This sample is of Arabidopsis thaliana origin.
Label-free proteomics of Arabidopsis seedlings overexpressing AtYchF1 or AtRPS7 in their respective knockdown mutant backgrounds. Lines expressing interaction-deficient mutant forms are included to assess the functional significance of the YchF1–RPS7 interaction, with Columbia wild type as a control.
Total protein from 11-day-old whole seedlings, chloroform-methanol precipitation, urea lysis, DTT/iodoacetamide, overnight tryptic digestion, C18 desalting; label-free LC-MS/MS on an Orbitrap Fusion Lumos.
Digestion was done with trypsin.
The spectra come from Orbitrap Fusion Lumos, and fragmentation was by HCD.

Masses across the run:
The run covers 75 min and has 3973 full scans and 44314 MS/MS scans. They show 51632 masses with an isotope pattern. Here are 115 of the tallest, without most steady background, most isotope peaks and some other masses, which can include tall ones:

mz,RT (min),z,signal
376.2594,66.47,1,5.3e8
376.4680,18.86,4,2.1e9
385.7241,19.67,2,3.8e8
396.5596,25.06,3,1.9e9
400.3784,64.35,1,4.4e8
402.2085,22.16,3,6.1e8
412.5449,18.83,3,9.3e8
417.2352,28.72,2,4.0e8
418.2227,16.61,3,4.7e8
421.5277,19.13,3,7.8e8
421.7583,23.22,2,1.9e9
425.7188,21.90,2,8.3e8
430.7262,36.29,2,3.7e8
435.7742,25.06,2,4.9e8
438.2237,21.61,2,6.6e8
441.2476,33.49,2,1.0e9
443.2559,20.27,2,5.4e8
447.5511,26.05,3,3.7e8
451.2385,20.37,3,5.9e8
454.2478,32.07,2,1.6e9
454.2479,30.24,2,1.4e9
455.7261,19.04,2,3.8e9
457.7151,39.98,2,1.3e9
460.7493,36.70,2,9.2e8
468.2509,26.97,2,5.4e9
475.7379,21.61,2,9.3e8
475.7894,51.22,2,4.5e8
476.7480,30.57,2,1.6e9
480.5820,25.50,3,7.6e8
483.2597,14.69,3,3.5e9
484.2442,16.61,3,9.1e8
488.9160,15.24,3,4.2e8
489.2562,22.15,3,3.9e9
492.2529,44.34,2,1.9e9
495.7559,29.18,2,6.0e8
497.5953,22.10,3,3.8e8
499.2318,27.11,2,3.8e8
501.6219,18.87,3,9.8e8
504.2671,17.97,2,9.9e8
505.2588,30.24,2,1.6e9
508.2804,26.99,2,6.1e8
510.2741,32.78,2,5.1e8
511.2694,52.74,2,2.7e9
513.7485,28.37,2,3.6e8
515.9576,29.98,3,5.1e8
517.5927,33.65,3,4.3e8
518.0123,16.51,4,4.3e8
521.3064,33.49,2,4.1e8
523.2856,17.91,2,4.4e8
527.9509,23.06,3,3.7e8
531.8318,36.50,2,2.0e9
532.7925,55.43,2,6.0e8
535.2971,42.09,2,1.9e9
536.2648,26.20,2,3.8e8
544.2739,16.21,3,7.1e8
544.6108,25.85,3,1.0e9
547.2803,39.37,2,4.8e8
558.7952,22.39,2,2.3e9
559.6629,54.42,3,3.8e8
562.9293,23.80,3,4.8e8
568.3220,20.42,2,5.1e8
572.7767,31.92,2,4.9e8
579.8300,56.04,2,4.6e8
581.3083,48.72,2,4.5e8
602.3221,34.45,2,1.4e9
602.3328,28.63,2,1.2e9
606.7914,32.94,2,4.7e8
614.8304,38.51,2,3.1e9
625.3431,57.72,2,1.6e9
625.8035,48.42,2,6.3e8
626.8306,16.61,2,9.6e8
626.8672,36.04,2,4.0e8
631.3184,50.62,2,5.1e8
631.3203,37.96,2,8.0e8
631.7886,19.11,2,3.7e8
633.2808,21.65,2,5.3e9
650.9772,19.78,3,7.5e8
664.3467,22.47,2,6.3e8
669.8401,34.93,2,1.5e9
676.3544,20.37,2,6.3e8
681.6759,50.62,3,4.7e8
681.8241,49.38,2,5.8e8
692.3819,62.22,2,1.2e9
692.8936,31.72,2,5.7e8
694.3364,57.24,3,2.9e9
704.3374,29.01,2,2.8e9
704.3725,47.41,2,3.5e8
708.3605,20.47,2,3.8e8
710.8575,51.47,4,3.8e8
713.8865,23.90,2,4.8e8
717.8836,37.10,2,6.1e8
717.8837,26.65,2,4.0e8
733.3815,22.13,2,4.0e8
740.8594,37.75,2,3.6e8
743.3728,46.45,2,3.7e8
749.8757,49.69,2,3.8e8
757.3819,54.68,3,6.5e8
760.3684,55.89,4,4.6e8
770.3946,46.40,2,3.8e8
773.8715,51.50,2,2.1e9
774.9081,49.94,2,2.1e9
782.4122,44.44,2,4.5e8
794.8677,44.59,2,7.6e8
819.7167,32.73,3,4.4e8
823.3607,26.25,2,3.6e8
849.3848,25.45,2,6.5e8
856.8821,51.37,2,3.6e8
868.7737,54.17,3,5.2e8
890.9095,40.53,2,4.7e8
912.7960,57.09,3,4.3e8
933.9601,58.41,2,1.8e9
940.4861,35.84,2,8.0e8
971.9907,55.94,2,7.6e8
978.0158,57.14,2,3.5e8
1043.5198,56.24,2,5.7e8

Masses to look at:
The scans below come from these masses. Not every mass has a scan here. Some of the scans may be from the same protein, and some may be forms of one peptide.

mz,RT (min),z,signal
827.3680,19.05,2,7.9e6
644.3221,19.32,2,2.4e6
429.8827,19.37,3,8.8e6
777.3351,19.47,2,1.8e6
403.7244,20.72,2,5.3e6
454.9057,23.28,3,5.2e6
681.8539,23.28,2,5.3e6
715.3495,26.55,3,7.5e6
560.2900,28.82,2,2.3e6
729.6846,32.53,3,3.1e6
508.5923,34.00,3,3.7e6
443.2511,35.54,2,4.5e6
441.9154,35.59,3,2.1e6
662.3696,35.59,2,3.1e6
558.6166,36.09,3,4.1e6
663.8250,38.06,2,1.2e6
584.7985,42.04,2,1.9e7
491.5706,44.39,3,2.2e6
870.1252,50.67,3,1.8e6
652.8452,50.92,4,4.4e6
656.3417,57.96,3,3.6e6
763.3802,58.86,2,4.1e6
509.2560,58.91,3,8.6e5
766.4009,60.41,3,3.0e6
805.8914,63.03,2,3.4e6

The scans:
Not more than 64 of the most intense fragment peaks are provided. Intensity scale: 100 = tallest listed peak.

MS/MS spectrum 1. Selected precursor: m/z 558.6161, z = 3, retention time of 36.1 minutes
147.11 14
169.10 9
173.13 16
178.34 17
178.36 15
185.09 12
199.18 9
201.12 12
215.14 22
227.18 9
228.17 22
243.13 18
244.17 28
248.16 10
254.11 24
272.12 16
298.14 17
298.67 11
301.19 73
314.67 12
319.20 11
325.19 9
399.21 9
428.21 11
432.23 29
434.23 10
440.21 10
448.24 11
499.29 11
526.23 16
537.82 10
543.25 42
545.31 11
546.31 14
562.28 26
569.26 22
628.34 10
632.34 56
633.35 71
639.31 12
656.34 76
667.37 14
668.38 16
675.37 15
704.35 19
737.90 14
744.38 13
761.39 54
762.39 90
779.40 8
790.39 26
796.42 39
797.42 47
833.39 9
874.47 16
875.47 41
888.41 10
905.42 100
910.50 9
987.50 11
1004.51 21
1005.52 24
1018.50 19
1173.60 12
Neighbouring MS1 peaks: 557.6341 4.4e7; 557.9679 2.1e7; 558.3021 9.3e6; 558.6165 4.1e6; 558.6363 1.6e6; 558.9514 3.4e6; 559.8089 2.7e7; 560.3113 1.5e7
Ranking:
- QTQGSGFGPFFYLPK (prob. 60%)
- something unlisted (prob. 40%)
Source protein: Malate synthase (MLS, Q9LZC3), if the peptide is right
Annotated peaks:
y1 147.11
y2 244.17
y5 667.37
y6-NH3 797.42
y6-NH3²⁺ 399.21

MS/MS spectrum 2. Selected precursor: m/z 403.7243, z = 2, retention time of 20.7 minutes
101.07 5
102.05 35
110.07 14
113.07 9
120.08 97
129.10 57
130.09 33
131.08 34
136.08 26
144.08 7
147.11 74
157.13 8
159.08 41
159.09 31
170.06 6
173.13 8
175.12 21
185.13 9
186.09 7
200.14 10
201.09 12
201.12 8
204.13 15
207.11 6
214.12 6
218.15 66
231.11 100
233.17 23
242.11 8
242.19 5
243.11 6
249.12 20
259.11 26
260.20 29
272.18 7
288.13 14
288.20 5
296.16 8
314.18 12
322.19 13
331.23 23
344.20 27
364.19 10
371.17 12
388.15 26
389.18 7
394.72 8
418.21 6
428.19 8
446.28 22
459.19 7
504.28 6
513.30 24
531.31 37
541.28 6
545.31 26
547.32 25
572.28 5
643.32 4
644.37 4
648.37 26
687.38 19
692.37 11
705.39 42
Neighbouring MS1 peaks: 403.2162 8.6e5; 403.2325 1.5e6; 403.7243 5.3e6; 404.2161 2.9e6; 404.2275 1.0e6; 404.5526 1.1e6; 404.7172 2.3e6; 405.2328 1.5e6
Ranking:
- TGTTWLK (prob. 99%)
Source protein: Cytosolic sulfotransferase 16 (SOT16, Q9C9D0) (or a close relative)
Annotated peaks:
y1 147.11
y2 260.20
y3 446.28
y4 547.32
y5 648.37
y6 705.39
b2 159.08
y1-H2O 129.10
y1-NH3 130.09
y2-H2O 242.19
y6-H2O 687.38
y6-H2O²⁺ 344.20
b3-H2O 242.11
a2 131.08
precursor-H2O²⁺ 394.72
int. TTW-H2O 371.17
int. TTW 389.18
imm(W) 159.09

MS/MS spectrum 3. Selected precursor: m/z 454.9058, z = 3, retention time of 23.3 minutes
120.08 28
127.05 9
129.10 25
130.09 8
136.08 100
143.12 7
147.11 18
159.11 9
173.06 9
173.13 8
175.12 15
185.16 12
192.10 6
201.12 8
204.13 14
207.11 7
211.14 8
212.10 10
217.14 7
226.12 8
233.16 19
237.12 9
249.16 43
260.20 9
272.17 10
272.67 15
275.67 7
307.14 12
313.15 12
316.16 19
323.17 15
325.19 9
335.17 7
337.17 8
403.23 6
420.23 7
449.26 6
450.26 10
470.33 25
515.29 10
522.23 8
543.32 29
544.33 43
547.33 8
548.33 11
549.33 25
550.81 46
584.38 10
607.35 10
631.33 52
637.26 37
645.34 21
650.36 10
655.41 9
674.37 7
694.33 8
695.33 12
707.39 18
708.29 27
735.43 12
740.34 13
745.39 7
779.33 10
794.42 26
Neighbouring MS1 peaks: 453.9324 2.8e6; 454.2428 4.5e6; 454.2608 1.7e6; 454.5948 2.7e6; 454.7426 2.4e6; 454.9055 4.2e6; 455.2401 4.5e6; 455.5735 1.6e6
Ranking:
- SRYDDAANPLLK (prob. 99%)
Source protein: Cytosolic sulfotransferase 16 (SOT16, Q9C9D0)
Annotated peaks:
y1 147.11
y2 260.20
y4 470.33
y5 584.38
y6 655.41
b4 522.23
b5 637.26
b6 708.29
b7 779.33
y1-H2O 129.10
y1-NH3 130.09
int. NPL 325.19
imm(Y) 136.08

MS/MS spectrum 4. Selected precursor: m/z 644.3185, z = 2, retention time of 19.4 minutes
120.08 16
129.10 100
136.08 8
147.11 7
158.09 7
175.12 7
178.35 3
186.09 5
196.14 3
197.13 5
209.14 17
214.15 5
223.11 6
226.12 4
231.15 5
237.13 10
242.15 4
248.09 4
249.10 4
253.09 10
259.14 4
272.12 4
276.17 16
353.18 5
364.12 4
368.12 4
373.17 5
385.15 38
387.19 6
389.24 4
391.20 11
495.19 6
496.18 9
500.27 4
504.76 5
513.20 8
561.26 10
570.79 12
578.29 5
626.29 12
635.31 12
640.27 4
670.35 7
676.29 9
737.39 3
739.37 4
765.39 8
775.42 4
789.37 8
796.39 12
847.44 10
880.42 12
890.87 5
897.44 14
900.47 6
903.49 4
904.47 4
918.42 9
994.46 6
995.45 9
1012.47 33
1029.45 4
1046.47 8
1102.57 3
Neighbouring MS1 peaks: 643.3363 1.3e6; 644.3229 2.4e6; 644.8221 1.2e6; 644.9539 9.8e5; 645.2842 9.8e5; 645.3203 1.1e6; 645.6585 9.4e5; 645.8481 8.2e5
Ranking:
- FKDTGLLQHDN (prob. 99%)
Source protein: Cytosolic sulfotransferase 16 (SOT16, Q9C9D0)
Annotated peaks:
y2 248.09
y3 385.15
y4 513.20
y5 626.29
y6 739.37
y7 796.39
y8 897.44
y9 1012.47
y10²⁺ 570.79
b2 276.17
b3 391.20
b8 903.49
b10²⁺ 578.29
y3-NH3 368.12
y4-H2O 495.19
y4-NH3 496.18
y8-NH3 880.42
y9-H2O 994.46
y9-NH3 995.45
b2-NH3 259.14
precursor-H2O²⁺ 635.31
int. LQ-CO 214.15
int. LQ 242.15
int. HD 253.09
int. DTGL 387.19
imm(F) 120.08

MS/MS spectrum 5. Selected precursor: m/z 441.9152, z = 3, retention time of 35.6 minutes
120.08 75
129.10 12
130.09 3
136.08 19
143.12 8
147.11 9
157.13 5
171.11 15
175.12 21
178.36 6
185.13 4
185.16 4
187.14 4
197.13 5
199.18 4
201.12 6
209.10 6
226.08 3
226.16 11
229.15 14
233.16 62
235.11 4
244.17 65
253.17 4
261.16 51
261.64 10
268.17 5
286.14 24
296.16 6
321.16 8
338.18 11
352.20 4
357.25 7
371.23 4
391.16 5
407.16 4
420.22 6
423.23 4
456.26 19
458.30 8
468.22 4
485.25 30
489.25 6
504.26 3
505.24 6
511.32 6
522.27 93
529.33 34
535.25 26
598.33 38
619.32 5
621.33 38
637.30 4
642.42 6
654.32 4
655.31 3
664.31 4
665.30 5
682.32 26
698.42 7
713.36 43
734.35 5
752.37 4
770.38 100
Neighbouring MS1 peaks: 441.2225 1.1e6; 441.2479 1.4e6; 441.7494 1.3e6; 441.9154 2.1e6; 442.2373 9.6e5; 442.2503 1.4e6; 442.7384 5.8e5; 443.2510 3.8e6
Ranking:
- KYQDFIATLPK (prob. 99%)
Source protein: Cytosolic sulfotransferase 16 (SOT16, Q9C9D0)
Annotated peaks:
y1 147.11
y2 244.17
y3 357.25
y4 458.30
y5 529.33
y6 642.42
b3 420.22
b4 535.25
b5 682.32
y1-H2O 129.10
y1-NH3 130.09
y2-H2O 226.16
y5-H2O 511.32
b5-H2O 664.31
b5-NH3 665.30
a5 654.32
int. QDF 391.16
int. YQD 407.16
imm(F) 120.08
imm(Y) 136.08

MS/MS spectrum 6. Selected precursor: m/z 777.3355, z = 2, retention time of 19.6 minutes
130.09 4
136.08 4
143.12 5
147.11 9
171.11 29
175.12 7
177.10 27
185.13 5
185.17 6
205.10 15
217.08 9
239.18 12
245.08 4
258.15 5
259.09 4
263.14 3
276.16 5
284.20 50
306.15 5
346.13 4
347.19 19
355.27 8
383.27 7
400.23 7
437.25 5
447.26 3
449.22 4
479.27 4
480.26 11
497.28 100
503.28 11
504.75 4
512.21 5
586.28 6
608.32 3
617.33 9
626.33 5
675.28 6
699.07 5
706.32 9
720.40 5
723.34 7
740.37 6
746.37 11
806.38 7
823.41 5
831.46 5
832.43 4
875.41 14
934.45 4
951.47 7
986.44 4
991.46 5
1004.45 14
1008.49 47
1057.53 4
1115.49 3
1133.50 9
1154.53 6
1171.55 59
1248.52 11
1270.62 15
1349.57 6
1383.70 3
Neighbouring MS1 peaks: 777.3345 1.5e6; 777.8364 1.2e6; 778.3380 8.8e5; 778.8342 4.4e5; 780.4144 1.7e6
Ranking:
- GFTDEEEENGVAEK (prob. 99%)
Source protein: Cytosolic sulfotransferase 16 (SOT16, Q9C9D0)
Annotated peaks:
y1 147.11
y2 276.16
y3 347.19
y5 503.28
y6 617.33
y7 746.37
y8 875.41
y9 1004.45
y10 1133.50
y11 1248.52
y12 1349.57
b2 205.10
b3 306.15
y1-NH3 130.09
y2-H2O 258.15
y9-H2O 986.44
y10-H2O 1115.49
a2 177.10
int. TDE 346.13

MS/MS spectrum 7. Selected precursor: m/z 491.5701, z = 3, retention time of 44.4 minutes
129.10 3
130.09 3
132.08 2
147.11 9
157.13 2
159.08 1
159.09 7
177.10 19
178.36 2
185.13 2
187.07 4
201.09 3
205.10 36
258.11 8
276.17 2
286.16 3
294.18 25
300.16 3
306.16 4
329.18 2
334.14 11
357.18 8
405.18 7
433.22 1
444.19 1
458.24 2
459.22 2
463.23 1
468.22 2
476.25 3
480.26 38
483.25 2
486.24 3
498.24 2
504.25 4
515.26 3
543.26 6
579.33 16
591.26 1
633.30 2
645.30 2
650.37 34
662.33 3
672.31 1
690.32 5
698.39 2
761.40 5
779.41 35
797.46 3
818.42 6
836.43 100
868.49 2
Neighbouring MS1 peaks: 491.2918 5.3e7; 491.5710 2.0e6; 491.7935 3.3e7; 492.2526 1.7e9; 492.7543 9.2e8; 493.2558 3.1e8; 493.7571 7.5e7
Ranking:
- REAEWKHMEEK (prob. 60%)
- something unlisted (prob. 40%)
Source protein: Protein CROWDED NUCLEI 1 (CRWN1, F4HRT5), if the peptide is right
Annotated peaks:
y1 147.11
b2 286.16
b3 357.18
b4 486.24
b5 672.31
y1-H2O 129.10
y1-NH3 130.09
b4-H2O 468.22
a4 458.24
imm(W) 159.09
Likely also present: FGEAVWFK, charge 2, m/z 492.25; its peaks: b2 205.10, y2 294.18, b3 334.14, b4 405.18, y3 480.26, b5 504.25, y4 579.33, y5 650.37, b6 690.32, y6 779.41, y7 836.43

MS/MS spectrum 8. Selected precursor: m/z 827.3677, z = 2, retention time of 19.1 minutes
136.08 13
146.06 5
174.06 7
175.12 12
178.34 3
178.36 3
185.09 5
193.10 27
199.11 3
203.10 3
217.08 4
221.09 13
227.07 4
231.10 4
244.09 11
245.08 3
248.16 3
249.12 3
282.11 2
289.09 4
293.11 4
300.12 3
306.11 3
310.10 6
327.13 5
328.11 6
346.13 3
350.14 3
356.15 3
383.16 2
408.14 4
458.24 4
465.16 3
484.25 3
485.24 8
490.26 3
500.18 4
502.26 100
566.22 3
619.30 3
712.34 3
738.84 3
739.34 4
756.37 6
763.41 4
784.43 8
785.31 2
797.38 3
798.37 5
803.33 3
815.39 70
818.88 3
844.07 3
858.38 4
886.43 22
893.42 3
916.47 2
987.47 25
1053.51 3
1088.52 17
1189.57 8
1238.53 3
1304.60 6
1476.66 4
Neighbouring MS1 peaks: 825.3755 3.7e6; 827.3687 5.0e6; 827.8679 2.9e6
Ranking:
- GYEDTTTAPTDPTER (prob. 99%)
Source protein: Lactoylglutathione lyase (At1g08110, Q8H0V3)
Annotated peaks:
y1 175.12
y4 502.26
y7 815.39
y8 886.43
y9 987.47
y10 1088.52
y11 1189.57
y12 1304.60
b2 221.09
b3 350.14
b4 465.16
b5 566.22
y4-H2O 484.25
y4-NH3 485.24
y7-H2O 797.38
y7-NH3 798.37
a2 193.10
int. TT-H2O 185.09
int. PT 199.11
int. TT 203.10
int. DT 217.08
int. ED-H2O 227.07
int. TE 231.10
int. ED 245.08
int. YE 293.11
int. EDT-H2O 328.11
int. EDT 346.13
int. YED 408.14
imm(Y) 136.08

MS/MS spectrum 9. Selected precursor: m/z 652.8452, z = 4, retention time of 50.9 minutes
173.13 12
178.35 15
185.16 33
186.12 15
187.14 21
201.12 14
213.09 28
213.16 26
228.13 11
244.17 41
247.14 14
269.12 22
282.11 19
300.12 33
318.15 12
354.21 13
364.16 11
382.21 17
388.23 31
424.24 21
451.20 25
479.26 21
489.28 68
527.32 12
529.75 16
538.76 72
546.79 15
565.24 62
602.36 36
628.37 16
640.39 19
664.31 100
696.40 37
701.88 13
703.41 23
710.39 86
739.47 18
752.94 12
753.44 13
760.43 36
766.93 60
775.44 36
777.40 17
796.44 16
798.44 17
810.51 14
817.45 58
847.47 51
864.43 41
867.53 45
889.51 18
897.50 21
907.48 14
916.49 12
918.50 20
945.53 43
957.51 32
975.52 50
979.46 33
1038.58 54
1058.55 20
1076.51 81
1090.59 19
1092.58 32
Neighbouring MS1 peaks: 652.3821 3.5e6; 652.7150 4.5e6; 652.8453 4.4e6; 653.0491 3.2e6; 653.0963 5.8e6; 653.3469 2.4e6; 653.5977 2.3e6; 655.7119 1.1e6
Ranking:
- KNPLFSTHIPNGLLPDSIVNSGC(+57.02)K (prob. 90%)
Source protein: Cytosolic sulfotransferase 16 (SOT16, Q9C9D0)
Annotated peaks:
y3 364.16
y4 451.20
y5 565.24
y6 664.31
y7 777.40
y8 864.43
y9 979.46
y10 1076.51
y10²⁺ 538.76
b9 1038.58
b13²⁺ 710.39
b14²⁺ 766.93
b17²⁺ 916.49
y10-H2O²⁺ 529.75
b8-H2O 907.48
b13-NH3²⁺ 701.88
int. PNG 269.12
int. PDS-H2O 282.11
int. PDS 300.12
int. IPNG 382.21
Likely also present: GKIDILVAGIGTGGTITGVGR, charge 3, m/z 652.38; its peaks: b2 186.12, y4 388.23, y5 489.28, b5 527.32, y6 602.36, b7 739.47, y8 760.43, b8 810.51, y9 817.45, b9 867.53, y10 918.50, y11 975.52

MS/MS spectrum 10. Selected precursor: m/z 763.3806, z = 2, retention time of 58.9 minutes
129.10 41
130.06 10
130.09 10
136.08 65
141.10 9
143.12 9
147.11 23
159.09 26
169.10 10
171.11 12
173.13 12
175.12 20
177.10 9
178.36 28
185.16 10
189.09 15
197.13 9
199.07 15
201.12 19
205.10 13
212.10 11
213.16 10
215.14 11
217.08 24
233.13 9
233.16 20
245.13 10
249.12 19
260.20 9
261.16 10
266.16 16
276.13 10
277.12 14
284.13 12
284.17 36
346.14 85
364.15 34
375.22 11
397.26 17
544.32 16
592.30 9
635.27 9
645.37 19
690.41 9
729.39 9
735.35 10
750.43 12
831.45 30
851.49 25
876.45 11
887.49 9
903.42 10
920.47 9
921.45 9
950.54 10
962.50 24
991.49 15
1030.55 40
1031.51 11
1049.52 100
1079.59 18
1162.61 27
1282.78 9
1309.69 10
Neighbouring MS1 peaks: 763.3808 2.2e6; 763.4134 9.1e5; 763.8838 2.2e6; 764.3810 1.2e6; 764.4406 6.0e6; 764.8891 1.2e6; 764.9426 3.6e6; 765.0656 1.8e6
Ranking:
- DTFISMWTFLHK (prob. 99%)
Source protein: Cytosolic sulfotransferase 16 (SOT16, Q9C9D0) (or a close relative)
Annotated peaks:
y1 147.11
y2 284.17
y3 397.26
y4 544.32
y5 645.37
y6 831.45
y7 962.50
y8 1049.52
y9 1162.61
b2 217.08
b3 364.15
y1-H2O 129.10
y1-NH3 130.09
y2-H2O 266.16
y8-H2O 1031.51
b2-H2O 199.07
b3-H2O 346.14
a2 189.09
int. IS-CO 173.13
int. IS 201.12
int. FI-CO 233.16
int. TF 249.12
int. FI 261.16
imm(W) 159.09

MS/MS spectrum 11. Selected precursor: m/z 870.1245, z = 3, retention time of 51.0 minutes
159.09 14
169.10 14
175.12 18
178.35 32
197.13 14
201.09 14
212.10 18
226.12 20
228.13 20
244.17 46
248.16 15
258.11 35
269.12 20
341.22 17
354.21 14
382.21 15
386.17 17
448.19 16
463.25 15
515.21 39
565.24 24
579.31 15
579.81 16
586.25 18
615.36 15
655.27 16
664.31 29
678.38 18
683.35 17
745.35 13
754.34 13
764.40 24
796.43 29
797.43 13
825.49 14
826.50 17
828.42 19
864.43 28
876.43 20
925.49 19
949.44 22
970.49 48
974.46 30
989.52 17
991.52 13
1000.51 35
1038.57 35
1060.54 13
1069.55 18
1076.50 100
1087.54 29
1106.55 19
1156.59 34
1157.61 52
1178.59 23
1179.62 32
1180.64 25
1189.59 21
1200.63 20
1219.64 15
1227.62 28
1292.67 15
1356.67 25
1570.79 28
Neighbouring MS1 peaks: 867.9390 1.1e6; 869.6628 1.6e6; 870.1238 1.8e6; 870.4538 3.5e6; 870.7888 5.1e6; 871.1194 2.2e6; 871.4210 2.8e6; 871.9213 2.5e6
Same neutral mass as scan 9, at another charge and at about the same time. The peaks in common include scan 9's b9, y5, y6, y8 and y10.
Ranking:
- KNPLFSTHIPNGLLPDSIVNSGC(+57.02)K (prob. 90%)
Source protein: Cytosolic sulfotransferase 16 (SOT16, Q9C9D0)
Annotated peaks:
y5 565.24
y6 664.31
y8 864.43
y10 1076.50
y11 1189.59
y15 1570.79
b8 925.49
b8²⁺ 463.25
b9 1038.57
y20-H2O²⁺ 1069.55
b2-NH3 226.12
int. PNG 269.12
int. IPNG 382.21
int. PLFSTH 683.35

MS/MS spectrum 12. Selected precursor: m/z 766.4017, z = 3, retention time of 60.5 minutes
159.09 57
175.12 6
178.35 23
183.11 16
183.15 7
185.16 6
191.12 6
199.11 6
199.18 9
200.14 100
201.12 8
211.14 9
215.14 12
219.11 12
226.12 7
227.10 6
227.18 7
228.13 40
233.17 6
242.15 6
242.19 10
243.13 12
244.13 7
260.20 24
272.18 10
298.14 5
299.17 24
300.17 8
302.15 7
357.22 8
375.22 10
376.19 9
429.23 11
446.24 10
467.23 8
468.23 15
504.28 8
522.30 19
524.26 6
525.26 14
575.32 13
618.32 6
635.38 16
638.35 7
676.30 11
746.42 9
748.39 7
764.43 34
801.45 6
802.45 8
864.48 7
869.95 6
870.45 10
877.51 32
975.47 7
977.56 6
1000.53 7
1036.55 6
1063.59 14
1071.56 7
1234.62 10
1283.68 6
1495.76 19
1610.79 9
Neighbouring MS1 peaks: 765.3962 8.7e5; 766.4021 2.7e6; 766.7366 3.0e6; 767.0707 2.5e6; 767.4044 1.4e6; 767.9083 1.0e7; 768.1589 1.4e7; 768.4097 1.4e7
Ranking:
- NIAFIKDPDGYWIEIFDLK (prob. 99%)
Source protein: Lactoylglutathione lyase (At1g08110, Q8H0V3)
Annotated peaks:
y2 260.20
y3 375.22
y4 522.30
y5 635.38
y6 764.43
y7 877.51
y8 1063.59
y10 1283.68
y12 1495.76
y12²⁺ 748.39
y13 1610.79
y14²⁺ 869.95
b2 228.13
b3 299.17
b4 446.24
b7 802.45
b10 1071.56
b11 1234.62
y2-H2O 242.19
y3-H2O 357.22
y4-H2O 504.28
y6-H2O 746.42
a2 200.14
int. AF-CO 191.12
int. IE-CO 215.14
int. AF 219.11
int. IE 243.13
int. KD 244.13
int. WI-CO 272.18
int. WI 300.17
int. IFD 376.19
imm(W) 159.09
y14²⁺ M+1 870.45

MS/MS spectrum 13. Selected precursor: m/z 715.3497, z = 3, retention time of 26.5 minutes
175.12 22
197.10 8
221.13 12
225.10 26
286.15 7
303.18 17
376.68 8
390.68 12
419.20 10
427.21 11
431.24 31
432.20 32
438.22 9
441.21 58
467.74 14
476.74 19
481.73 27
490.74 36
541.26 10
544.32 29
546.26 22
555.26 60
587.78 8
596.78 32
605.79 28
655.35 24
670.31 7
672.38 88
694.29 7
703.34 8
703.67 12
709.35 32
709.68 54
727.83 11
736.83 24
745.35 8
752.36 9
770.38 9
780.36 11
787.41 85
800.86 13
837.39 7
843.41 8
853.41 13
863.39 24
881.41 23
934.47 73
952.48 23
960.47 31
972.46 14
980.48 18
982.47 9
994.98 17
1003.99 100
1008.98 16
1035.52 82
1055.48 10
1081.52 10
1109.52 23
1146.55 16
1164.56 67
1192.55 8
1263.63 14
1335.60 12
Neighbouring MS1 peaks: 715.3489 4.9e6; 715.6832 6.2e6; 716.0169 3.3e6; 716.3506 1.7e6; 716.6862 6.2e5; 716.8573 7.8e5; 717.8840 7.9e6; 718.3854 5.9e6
Ranking:
- HSGRPGGMTVETFDQLQQR (prob. 99%)
Source protein: Large ribosomal subunit protein uL13c (RPL13, Q9SYL9)
Annotated peaks:
y1 175.12
y2 303.18
y3 431.24
y4 544.32
y5 672.38
y6 787.41
y7 934.47
y7²⁺ 467.74
y8 1035.52
y9 1164.56
y10 1263.63
y17²⁺ 960.47
y18²⁺ 1003.99
b2 225.10
b4 438.22
b8 780.36
b8²⁺ 390.68
b9 881.41
b9²⁺ 441.21
b10 980.48
b10²⁺ 490.74
b11 1109.52
b11²⁺ 555.26
b12²⁺ 605.79
b14²⁺ 736.83
b15²⁺ 800.86
y2-NH3 286.15
y5-NH3 655.35
y6-NH3 770.38
y9-H2O 1146.55
y18-H2O²⁺ 994.98
b9-H2O 863.39
b9-H2O²⁺ 432.20
b10-H2O²⁺ 481.73
b11-H2O²⁺ 546.26
b12-H2O 1192.55
b12-H2O²⁺ 596.78
b13-H2O²⁺ 670.31
b14-H2O²⁺ 727.83
a2 197.10
a8 752.36
a9 853.41
a10 952.48
a11 1081.52
precursor-H2O³⁺ 709.35
precursor-NH3³⁺ 709.68

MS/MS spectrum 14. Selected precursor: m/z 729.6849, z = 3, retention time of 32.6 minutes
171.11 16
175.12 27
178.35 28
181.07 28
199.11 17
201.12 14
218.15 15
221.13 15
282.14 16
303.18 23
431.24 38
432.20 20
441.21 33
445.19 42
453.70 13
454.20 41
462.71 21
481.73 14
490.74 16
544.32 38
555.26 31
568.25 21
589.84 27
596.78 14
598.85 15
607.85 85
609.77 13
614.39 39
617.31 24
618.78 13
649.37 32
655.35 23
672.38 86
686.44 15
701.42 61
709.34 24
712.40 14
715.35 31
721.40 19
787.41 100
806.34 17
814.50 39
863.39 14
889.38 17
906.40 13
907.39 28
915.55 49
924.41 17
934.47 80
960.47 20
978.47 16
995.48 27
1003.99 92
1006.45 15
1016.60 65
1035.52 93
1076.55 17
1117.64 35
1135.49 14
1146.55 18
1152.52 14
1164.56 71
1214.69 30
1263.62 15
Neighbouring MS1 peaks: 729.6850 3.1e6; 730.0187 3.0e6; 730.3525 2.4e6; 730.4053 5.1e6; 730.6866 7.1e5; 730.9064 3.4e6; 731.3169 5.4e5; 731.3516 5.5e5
Relative to scan 13, the neutral mass is about 43.01 Da heavier. The peaks in common include scan 13's y5, y6, y7, y8, y9, y10, y17²⁺ and y18²⁺. Shifted by that mass, divided by the ion's charge: that scan's b9 to 924.41, b9²⁺ to 462.71, b11 to 1152.52.
Ranking:
- (+43.01)-HSGRPGGMTVETFDQLQQR (prob. 85%)
- something unlisted (prob. 15%)
Source protein: Large ribosomal subunit protein uL13c (RPL13, Q9SYL9)
Annotated peaks:
y1 175.12
y2 303.18
y3 431.24
y4 544.32
y5 672.38
y6 787.41
y7 934.47
y8 1035.52
y9 1164.56
y10 1263.62
y17²⁺ 960.47
y18²⁺ 1003.99
b1 181.07
b9 924.41
b9²⁺ 462.71
b11 1152.52
y5-NH3 655.35
y9-H2O 1146.55
y18-NH3²⁺ 995.48
b8-NH3 806.34
b9-H2O 906.40
b9-NH3 907.39
b9-H2O²⁺ 453.70
b9-NH3²⁺ 454.20
b10-NH3 1006.45
b11-NH3 1135.49
b11-NH3²⁺ 568.25
b12-NH3²⁺ 618.78
int. TV 201.12

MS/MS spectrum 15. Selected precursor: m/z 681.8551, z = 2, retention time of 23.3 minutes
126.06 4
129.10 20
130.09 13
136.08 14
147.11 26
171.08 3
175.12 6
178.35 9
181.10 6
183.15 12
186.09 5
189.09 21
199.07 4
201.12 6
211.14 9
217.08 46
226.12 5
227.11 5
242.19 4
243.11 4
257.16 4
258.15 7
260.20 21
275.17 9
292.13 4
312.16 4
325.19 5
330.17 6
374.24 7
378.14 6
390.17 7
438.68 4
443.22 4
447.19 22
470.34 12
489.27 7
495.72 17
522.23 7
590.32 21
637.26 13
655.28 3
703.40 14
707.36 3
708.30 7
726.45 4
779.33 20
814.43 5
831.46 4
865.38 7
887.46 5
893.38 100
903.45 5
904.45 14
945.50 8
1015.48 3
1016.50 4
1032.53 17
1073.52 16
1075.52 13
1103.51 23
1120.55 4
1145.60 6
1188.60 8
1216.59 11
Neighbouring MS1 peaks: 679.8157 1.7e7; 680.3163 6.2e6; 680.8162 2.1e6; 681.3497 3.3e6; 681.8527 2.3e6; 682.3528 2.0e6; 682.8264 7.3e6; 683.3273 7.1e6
The same neutral mass as scan 3, in a different charge state and at about the same time. Shared peaks include scan 3's b4, b5, b6, b7, y1, y2 and y4.
Ranking:
- SRYDDAANPLLK (prob. 99%)
Source protein: Cytosolic sulfotransferase 16 (SOT16, Q9C9D0)
Annotated peaks:
y1 147.11
y2 260.20
y4 470.34
y7 726.45
b4 522.23
b5 637.26
b6 708.30
b7 779.33
b7²⁺ 390.17
b8 893.38
b8²⁺ 447.19
b9²⁺ 495.72
b10 1103.51
b11 1216.59
y1-H2O 129.10
y1-NH3 130.09
y2-H2O 242.19
b2-NH3 227.11
b8-NH3²⁺ 438.68
a8 865.38
a10 1075.52
a11 1188.60
int. PL-CO 183.15
int. AN 186.09
int. PL 211.14
int. NPL 325.19
imm(Y) 136.08
Likely also present: SELSNQITDVQK, charge 2, m/z 681.35; its peaks: b2 217.08, y2 275.17, b3 330.17, y3 374.24, y4 489.27, y5 590.32, y6 703.40, y7 831.46, y8 945.50, y9 1032.53

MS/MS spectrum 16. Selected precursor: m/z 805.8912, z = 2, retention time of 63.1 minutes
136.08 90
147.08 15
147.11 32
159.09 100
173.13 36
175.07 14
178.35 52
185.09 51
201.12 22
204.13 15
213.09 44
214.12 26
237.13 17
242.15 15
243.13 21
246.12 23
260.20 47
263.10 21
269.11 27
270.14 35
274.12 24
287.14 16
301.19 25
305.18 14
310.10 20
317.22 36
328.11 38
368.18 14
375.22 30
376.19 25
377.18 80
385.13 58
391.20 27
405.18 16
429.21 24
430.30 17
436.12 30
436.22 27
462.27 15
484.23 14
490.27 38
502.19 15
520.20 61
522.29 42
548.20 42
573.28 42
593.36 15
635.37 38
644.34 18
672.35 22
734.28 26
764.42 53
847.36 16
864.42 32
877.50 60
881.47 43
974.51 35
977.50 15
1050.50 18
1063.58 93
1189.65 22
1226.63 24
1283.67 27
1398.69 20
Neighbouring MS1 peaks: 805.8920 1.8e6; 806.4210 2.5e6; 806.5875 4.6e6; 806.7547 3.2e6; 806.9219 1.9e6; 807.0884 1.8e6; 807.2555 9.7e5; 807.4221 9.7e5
Compared with scan 12, the neutral mass is about 686.42 Da lighter. The peaks in common include scan 12's y2, y3, y4, y5, y6, y7, y8 and y10. Shifted by that mass: that scan's b10 to 385.13 (b4 here), b11 to 548.20 (b5 here).
Ranking:
- DPDGYWIEIFDLK (prob. 99%)
Source protein: Lactoylglutathione lyase (At1g08110, Q8H0V3)
Annotated peaks:
y1 147.11
y2 260.20
y3 375.22
y4 522.29
y5 635.37
y6 764.42
y7 877.50
y8 1063.58
y9 1226.63
y10 1283.67
y11 1398.69
b2 213.09
b3 328.11
b4 385.13
b5 548.20
b6 734.28
b7 847.36
b3-H2O 310.10
a2 185.09
a5 520.20
int. IE 243.13
int. FD 263.10
int. IFD 376.19
int. WIE 429.21
imm(Y) 136.08
imm(W) 159.09

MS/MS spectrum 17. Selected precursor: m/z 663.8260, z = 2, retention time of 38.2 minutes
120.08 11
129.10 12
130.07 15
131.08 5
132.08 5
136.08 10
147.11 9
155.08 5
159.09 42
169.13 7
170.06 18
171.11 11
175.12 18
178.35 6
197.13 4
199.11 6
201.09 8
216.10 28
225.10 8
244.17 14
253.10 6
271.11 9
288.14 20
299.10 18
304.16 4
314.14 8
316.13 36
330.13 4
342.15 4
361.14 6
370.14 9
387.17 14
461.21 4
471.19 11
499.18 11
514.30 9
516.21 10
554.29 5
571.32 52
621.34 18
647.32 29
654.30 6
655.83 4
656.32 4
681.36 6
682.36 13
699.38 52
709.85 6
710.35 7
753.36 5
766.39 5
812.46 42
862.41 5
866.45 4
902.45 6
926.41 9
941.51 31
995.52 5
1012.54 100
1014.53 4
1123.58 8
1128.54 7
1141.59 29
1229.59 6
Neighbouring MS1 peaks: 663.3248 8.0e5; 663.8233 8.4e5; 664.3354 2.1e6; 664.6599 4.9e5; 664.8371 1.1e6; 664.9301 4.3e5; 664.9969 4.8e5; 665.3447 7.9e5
Ranking:
- PTDFLVC(+57.02)SYPK (prob. 90%)
Source protein: Cytosolic sulfotransferase 16 (SOT16, Q9C9D0)
Annotated peaks:
y1 147.11
y2 244.17
y5 654.30
y6 753.36
y7 866.45
y9 1128.54
y10 1229.59
b2 199.11
b3 314.14
b4 461.21
y1-H2O 129.10
a2 171.11
imm(F) 120.08
imm(Y) 136.08

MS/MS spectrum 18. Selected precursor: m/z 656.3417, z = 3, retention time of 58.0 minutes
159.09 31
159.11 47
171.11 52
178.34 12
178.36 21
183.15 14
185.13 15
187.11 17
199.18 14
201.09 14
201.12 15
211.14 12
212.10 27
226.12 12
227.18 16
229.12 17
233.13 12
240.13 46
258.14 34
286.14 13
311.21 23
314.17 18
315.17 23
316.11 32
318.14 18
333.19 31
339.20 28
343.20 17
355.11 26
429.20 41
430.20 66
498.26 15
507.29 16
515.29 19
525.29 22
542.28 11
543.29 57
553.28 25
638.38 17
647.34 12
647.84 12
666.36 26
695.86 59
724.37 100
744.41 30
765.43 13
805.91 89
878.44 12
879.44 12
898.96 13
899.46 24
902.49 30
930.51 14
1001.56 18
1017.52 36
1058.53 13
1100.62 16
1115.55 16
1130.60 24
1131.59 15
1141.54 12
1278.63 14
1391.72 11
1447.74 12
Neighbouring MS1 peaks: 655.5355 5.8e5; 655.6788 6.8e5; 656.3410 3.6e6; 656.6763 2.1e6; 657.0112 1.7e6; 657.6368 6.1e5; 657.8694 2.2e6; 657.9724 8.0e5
Ranking:
- GLSVYGPYLDHVLGYWK (prob. 99%)
Source protein: Cytosolic sulfotransferase 16 (SOT16, Q9C9D0)
Annotated peaks:
y2 333.19
y4 553.28
y5 666.36
y6 765.43
y7 902.49
y8 1017.52
y9 1130.60
y10²⁺ 647.34
y11²⁺ 695.86
y12 1447.74
y12²⁺ 724.37
y13²⁺ 805.91
y15²⁺ 898.96
b2 171.11
b3 258.14
b3-H2O 240.13
b4-H2O 339.20
int. SV-CO 159.11
int. SV 187.11
int. LS 201.12
int. LD 229.12
int. YGP 318.14
imm(W) 159.09
y10²⁺ M+1 647.84
y15²⁺ M+1 899.46

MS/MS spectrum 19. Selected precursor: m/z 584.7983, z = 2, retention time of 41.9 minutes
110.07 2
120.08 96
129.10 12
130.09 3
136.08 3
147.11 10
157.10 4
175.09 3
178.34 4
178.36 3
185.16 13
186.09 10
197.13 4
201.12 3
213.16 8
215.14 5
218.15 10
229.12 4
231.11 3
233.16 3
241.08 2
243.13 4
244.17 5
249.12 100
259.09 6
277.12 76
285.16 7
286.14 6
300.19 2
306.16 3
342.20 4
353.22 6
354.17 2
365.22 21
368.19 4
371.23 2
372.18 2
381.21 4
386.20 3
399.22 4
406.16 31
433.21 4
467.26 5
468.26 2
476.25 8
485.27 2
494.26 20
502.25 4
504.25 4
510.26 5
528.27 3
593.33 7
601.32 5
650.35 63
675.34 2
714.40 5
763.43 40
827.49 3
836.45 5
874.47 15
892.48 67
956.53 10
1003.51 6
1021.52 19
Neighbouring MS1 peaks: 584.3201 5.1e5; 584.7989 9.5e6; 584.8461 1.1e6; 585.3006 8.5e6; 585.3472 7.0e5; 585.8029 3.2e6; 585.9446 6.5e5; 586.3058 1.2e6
Ranking:
- FEELGVEFAK (prob. 99%)
Source protein: Lactoylglutathione lyase (At1g08110, Q8H0V3)
Annotated peaks:
y1 147.11
y2 218.15
y3 365.22
y4 494.26
y5 593.33
y6 650.35
y7 763.43
y8 892.48
y9 1021.52
b2 277.12
b3 406.16
b6 675.34
y1-H2O 129.10
y1-NH3 130.09
y2-NH3 201.12
y4-H2O 476.25
y8-H2O 874.47
y9-H2O 1003.51
y9-H2O²⁺ 502.25
a2 249.12
int. GV 157.10
int. EL-CO 215.14
int. VE 229.12
int. EE-H2O 241.08
int. EL 243.13
int. EE 259.09
int. GVE 286.14
int. EEL-H2O 354.17
int. EEL 372.18
int. ELGV 399.22
int. GVEF 433.21
imm(F) 120.08
Likely also present: LVELIVEEPK, charge 2, m/z 584.85; its peaks: b2 213.16, y2 244.17, b3 342.20, y5 601.32, y6 714.40, y7 827.49, y8 956.53

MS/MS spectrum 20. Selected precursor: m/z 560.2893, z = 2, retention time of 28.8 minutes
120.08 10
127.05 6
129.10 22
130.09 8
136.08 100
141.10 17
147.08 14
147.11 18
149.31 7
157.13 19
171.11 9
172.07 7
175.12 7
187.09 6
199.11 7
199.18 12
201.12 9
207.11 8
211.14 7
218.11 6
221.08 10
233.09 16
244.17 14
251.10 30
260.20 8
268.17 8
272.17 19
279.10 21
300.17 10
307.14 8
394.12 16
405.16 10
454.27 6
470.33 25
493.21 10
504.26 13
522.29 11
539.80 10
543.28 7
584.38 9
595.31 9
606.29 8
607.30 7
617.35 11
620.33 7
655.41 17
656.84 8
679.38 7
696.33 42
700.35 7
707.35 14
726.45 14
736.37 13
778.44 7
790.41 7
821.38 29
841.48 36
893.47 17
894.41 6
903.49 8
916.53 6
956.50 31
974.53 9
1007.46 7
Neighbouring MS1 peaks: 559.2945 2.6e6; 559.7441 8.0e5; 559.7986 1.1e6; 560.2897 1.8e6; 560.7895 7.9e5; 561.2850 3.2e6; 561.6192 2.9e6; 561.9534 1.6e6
Compared with scan 3, this peptide measures about 243.13 Da lighter. Recurring here: scan 3's y1, y2, y4, y5 and y6. Moved by the same mass: that scan's b4 to 279.10 (b2 here), b5 to 394.12 (b3 here).
Ranking:
- YDDAANPLLK (prob. 99%)
Source protein: Cytosolic sulfotransferase 16 (SOT16, Q9C9D0)
Annotated peaks:
y1 147.11
y2 260.20
y4 470.33
y5 584.38
y6 655.41
y7 726.45
y8 841.48
y9 956.50
b2 279.10
b3 394.12
y1-H2O 129.10
y1-NH3 130.09
a2 251.10
imm(Y) 136.08
Likely also present: LWNTLGEC(+57.02)K, charge 2, m/z 560.78; its peaks: b2 300.17, y2 307.14, y4 493.21, y5 606.29, y7 821.38, y8 1007.46

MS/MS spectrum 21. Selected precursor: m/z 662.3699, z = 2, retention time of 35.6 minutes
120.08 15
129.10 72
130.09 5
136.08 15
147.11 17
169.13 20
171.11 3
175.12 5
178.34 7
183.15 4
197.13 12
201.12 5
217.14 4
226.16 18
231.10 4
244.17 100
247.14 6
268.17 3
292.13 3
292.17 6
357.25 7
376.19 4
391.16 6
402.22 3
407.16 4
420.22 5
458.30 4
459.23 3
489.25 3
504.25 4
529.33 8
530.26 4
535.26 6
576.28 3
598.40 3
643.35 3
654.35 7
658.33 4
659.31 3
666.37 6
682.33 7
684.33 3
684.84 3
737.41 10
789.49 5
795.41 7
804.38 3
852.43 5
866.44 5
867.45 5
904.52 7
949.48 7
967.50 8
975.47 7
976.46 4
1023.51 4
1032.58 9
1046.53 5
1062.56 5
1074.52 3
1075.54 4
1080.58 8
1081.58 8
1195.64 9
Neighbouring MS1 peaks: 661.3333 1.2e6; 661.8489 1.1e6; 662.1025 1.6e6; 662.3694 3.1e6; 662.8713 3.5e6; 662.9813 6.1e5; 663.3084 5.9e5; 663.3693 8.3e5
The same neutral mass as scan 5, in a different charge state and at about the same time. Recurring here: that scan's b3, b4, b5, y1, y2, y3, y4 and y5.
Ranking:
- KYQDFIATLPK (prob. 99%)
Source protein: Cytosolic sulfotransferase 16 (SOT16, Q9C9D0)
Annotated peaks:
y1 147.11
y2 244.17
y3 357.25
y4 458.30
y5 529.33
y7 789.49
y8 904.52
y9 1032.58
y10 1195.64
b2 292.17
b3 420.22
b4 535.26
b5 682.33
b6 795.41
b7 866.44
b8 967.50
b9 1080.58
y1-H2O 129.10
y1-NH3 130.09
y2-H2O 226.16
b3-H2O 402.22
b8-H2O 949.48
b9-H2O 1062.56
int. YQ 292.13
int. DFI 376.19
int. QDF 391.16
int. YQD 407.16
int. QDFI 504.25
imm(F) 120.08
imm(Y) 136.08
b7 M+1 867.45
b9 M+1 1081.58

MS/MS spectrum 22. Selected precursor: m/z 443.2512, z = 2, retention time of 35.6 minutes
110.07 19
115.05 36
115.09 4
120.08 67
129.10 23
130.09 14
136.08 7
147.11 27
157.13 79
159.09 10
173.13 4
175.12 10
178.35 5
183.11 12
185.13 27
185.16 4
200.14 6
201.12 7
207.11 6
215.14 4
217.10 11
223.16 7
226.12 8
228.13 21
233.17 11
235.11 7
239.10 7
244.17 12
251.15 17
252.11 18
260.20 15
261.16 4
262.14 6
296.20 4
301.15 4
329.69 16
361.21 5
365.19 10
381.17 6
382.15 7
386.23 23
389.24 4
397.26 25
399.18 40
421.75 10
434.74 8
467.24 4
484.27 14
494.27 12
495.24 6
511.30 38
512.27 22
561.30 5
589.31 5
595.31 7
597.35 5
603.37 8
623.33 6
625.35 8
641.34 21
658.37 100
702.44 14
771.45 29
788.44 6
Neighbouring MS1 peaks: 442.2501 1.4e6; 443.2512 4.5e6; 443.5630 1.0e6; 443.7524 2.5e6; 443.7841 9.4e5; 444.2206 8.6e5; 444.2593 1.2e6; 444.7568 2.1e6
Ranking:
- (+43.01)-ALFNHLK (prob. 90%)
Source protein: Large ribosomal subunit protein uL13c (RPL13, Q9SYL9)
Annotated peaks:
y1 147.11
y2 260.20
y3 397.26
y4 511.30
y5 658.37
y5²⁺ 329.69
y6 771.45
y6²⁺ 386.23
b1 115.05
b2 228.13
y1-H2O 129.10
y1-NH3 130.09
y4-NH3 494.27
y5-NH3 641.34
a2 200.14
precursor-NH3²⁺ 434.74
int. HL-CO 223.16
int. LF-CO 233.17
int. HL 251.15
int. NH 252.11
int. LF 261.16
int. NHL 365.19
int. FNH 399.18
int. LFNH 512.27
imm(H) 110.07
imm(F) 120.08

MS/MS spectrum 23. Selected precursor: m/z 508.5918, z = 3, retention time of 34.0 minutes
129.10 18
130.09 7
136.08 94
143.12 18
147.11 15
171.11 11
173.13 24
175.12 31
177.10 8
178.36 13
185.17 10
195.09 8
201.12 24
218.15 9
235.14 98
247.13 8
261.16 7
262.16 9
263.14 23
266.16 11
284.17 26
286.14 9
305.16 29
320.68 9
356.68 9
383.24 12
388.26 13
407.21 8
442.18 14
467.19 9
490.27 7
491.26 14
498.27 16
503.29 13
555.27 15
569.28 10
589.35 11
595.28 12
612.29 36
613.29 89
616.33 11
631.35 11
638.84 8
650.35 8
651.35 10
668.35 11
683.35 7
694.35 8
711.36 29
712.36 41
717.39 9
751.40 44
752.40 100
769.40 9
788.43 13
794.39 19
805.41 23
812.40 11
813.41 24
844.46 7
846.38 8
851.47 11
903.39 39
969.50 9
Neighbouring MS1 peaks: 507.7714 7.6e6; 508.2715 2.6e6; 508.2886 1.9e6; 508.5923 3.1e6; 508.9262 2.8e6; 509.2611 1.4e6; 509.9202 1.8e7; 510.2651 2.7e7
Ranking:
- (+43.01)-GFGHIGVTVDDVHK (prob. 85%)
- something unlisted (prob. 15%)
Source protein: Lactoylglutathione lyase (At1g08110, Q8H0V3)
Annotated peaks:
y1 147.11
y2 284.17
y3 383.24
y4 498.27
y5 613.29
y6 712.36
y6²⁺ 356.68
y7 813.41
y7²⁺ 407.21
y9 969.50
y12²⁺ 638.84
b4 442.18
b5 555.27
b6 612.29
b7 711.36
b8 812.40
y1-H2O 129.10
y1-NH3 130.09
y2-H2O 266.16
y6-H2O 694.35
b8-H2O 794.39
int. DDVH 467.19

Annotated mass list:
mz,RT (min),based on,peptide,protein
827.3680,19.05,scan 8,GYEDTTTAPTDPTER,At1g08110
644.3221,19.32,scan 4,FKDTGLLQHDN,SOT16
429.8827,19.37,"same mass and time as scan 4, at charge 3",FKDTGLLQHDN,SOT16
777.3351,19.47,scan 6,GFTDEEEENGVAEK,SOT16
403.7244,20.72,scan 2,TGTTWLK,SOT16 (or a close relative)
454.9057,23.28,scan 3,SRYDDAANPLLK,SOT16
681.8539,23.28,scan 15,SRYDDAANPLLK,SOT16
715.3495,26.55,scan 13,HSGRPGGMTVETFDQLQQR,RPL13
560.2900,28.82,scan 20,YDDAANPLLK,SOT16
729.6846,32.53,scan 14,(+43.01)-HSGRPGGMTVETFDQLQQR,RPL13
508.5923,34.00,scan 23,(+43.01)-GFGHIGVTVDDVHK,At1g08110
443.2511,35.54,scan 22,(+43.01)-ALFNHLK,RPL13
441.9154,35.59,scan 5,KYQDFIATLPK,SOT16
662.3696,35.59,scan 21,KYQDFIATLPK,SOT16
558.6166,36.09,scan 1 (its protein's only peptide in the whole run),QTQGSGFGPFFYLPK (uncertain),"MLS, if the peptide is right (rests on one peptide)"
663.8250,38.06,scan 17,PTDFLVC(+57.02)SYPK,SOT16
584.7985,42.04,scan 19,FEELGVEFAK,At1g08110
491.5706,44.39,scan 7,REAEWKHMEEK (uncertain),"CRWN1, if the peptide is right"
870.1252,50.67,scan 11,KNPLFSTHIPNGLLPDSIVNSGC(+57.02)K,SOT16
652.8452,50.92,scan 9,KNPLFSTHIPNGLLPDSIVNSGC(+57.02)K,SOT16
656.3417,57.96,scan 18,GLSVYGPYLDHVLGYWK,SOT16
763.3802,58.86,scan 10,DTFISMWTFLHK,SOT16 (or a close relative)
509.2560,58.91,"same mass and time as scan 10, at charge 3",DTFISMWTFLHK,SOT16 (or a close relative)
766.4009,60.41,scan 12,NIAFIKDPDGYWIEIFDLK,At1g08110
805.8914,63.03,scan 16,DPDGYWIEIFDLK,At1g08110

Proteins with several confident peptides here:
- Scans 2, 3, 4, 5, 6, 9, 10, 11, 15, 17, 18, 20 and 21: 10 peptides of Cytosolic sulfotransferase 16 (SOT16, Q9C9D0). These scans cover residues 24-34, 71-88, 98-109, 136-159, 169-180, 201-217, 252-265 and 328-338 of its 338 residues. 2 of the peptides could also come from a close relative.
- Scans 8, 12, 16, 19 and 23: 5 peptides of Lactoylglutathione lyase (At1g08110, Q8H0V3). These scans cover residues 70-84, 121-134, 139-148 and 157-175 of its 185 residues.
- Scans 13, 14 and 22: 2 peptides of Large ribosomal subunit protein uL13c (RPL13, Q9SYL9). These scans cover residues 167-185 and 207-213 of its 241 residues.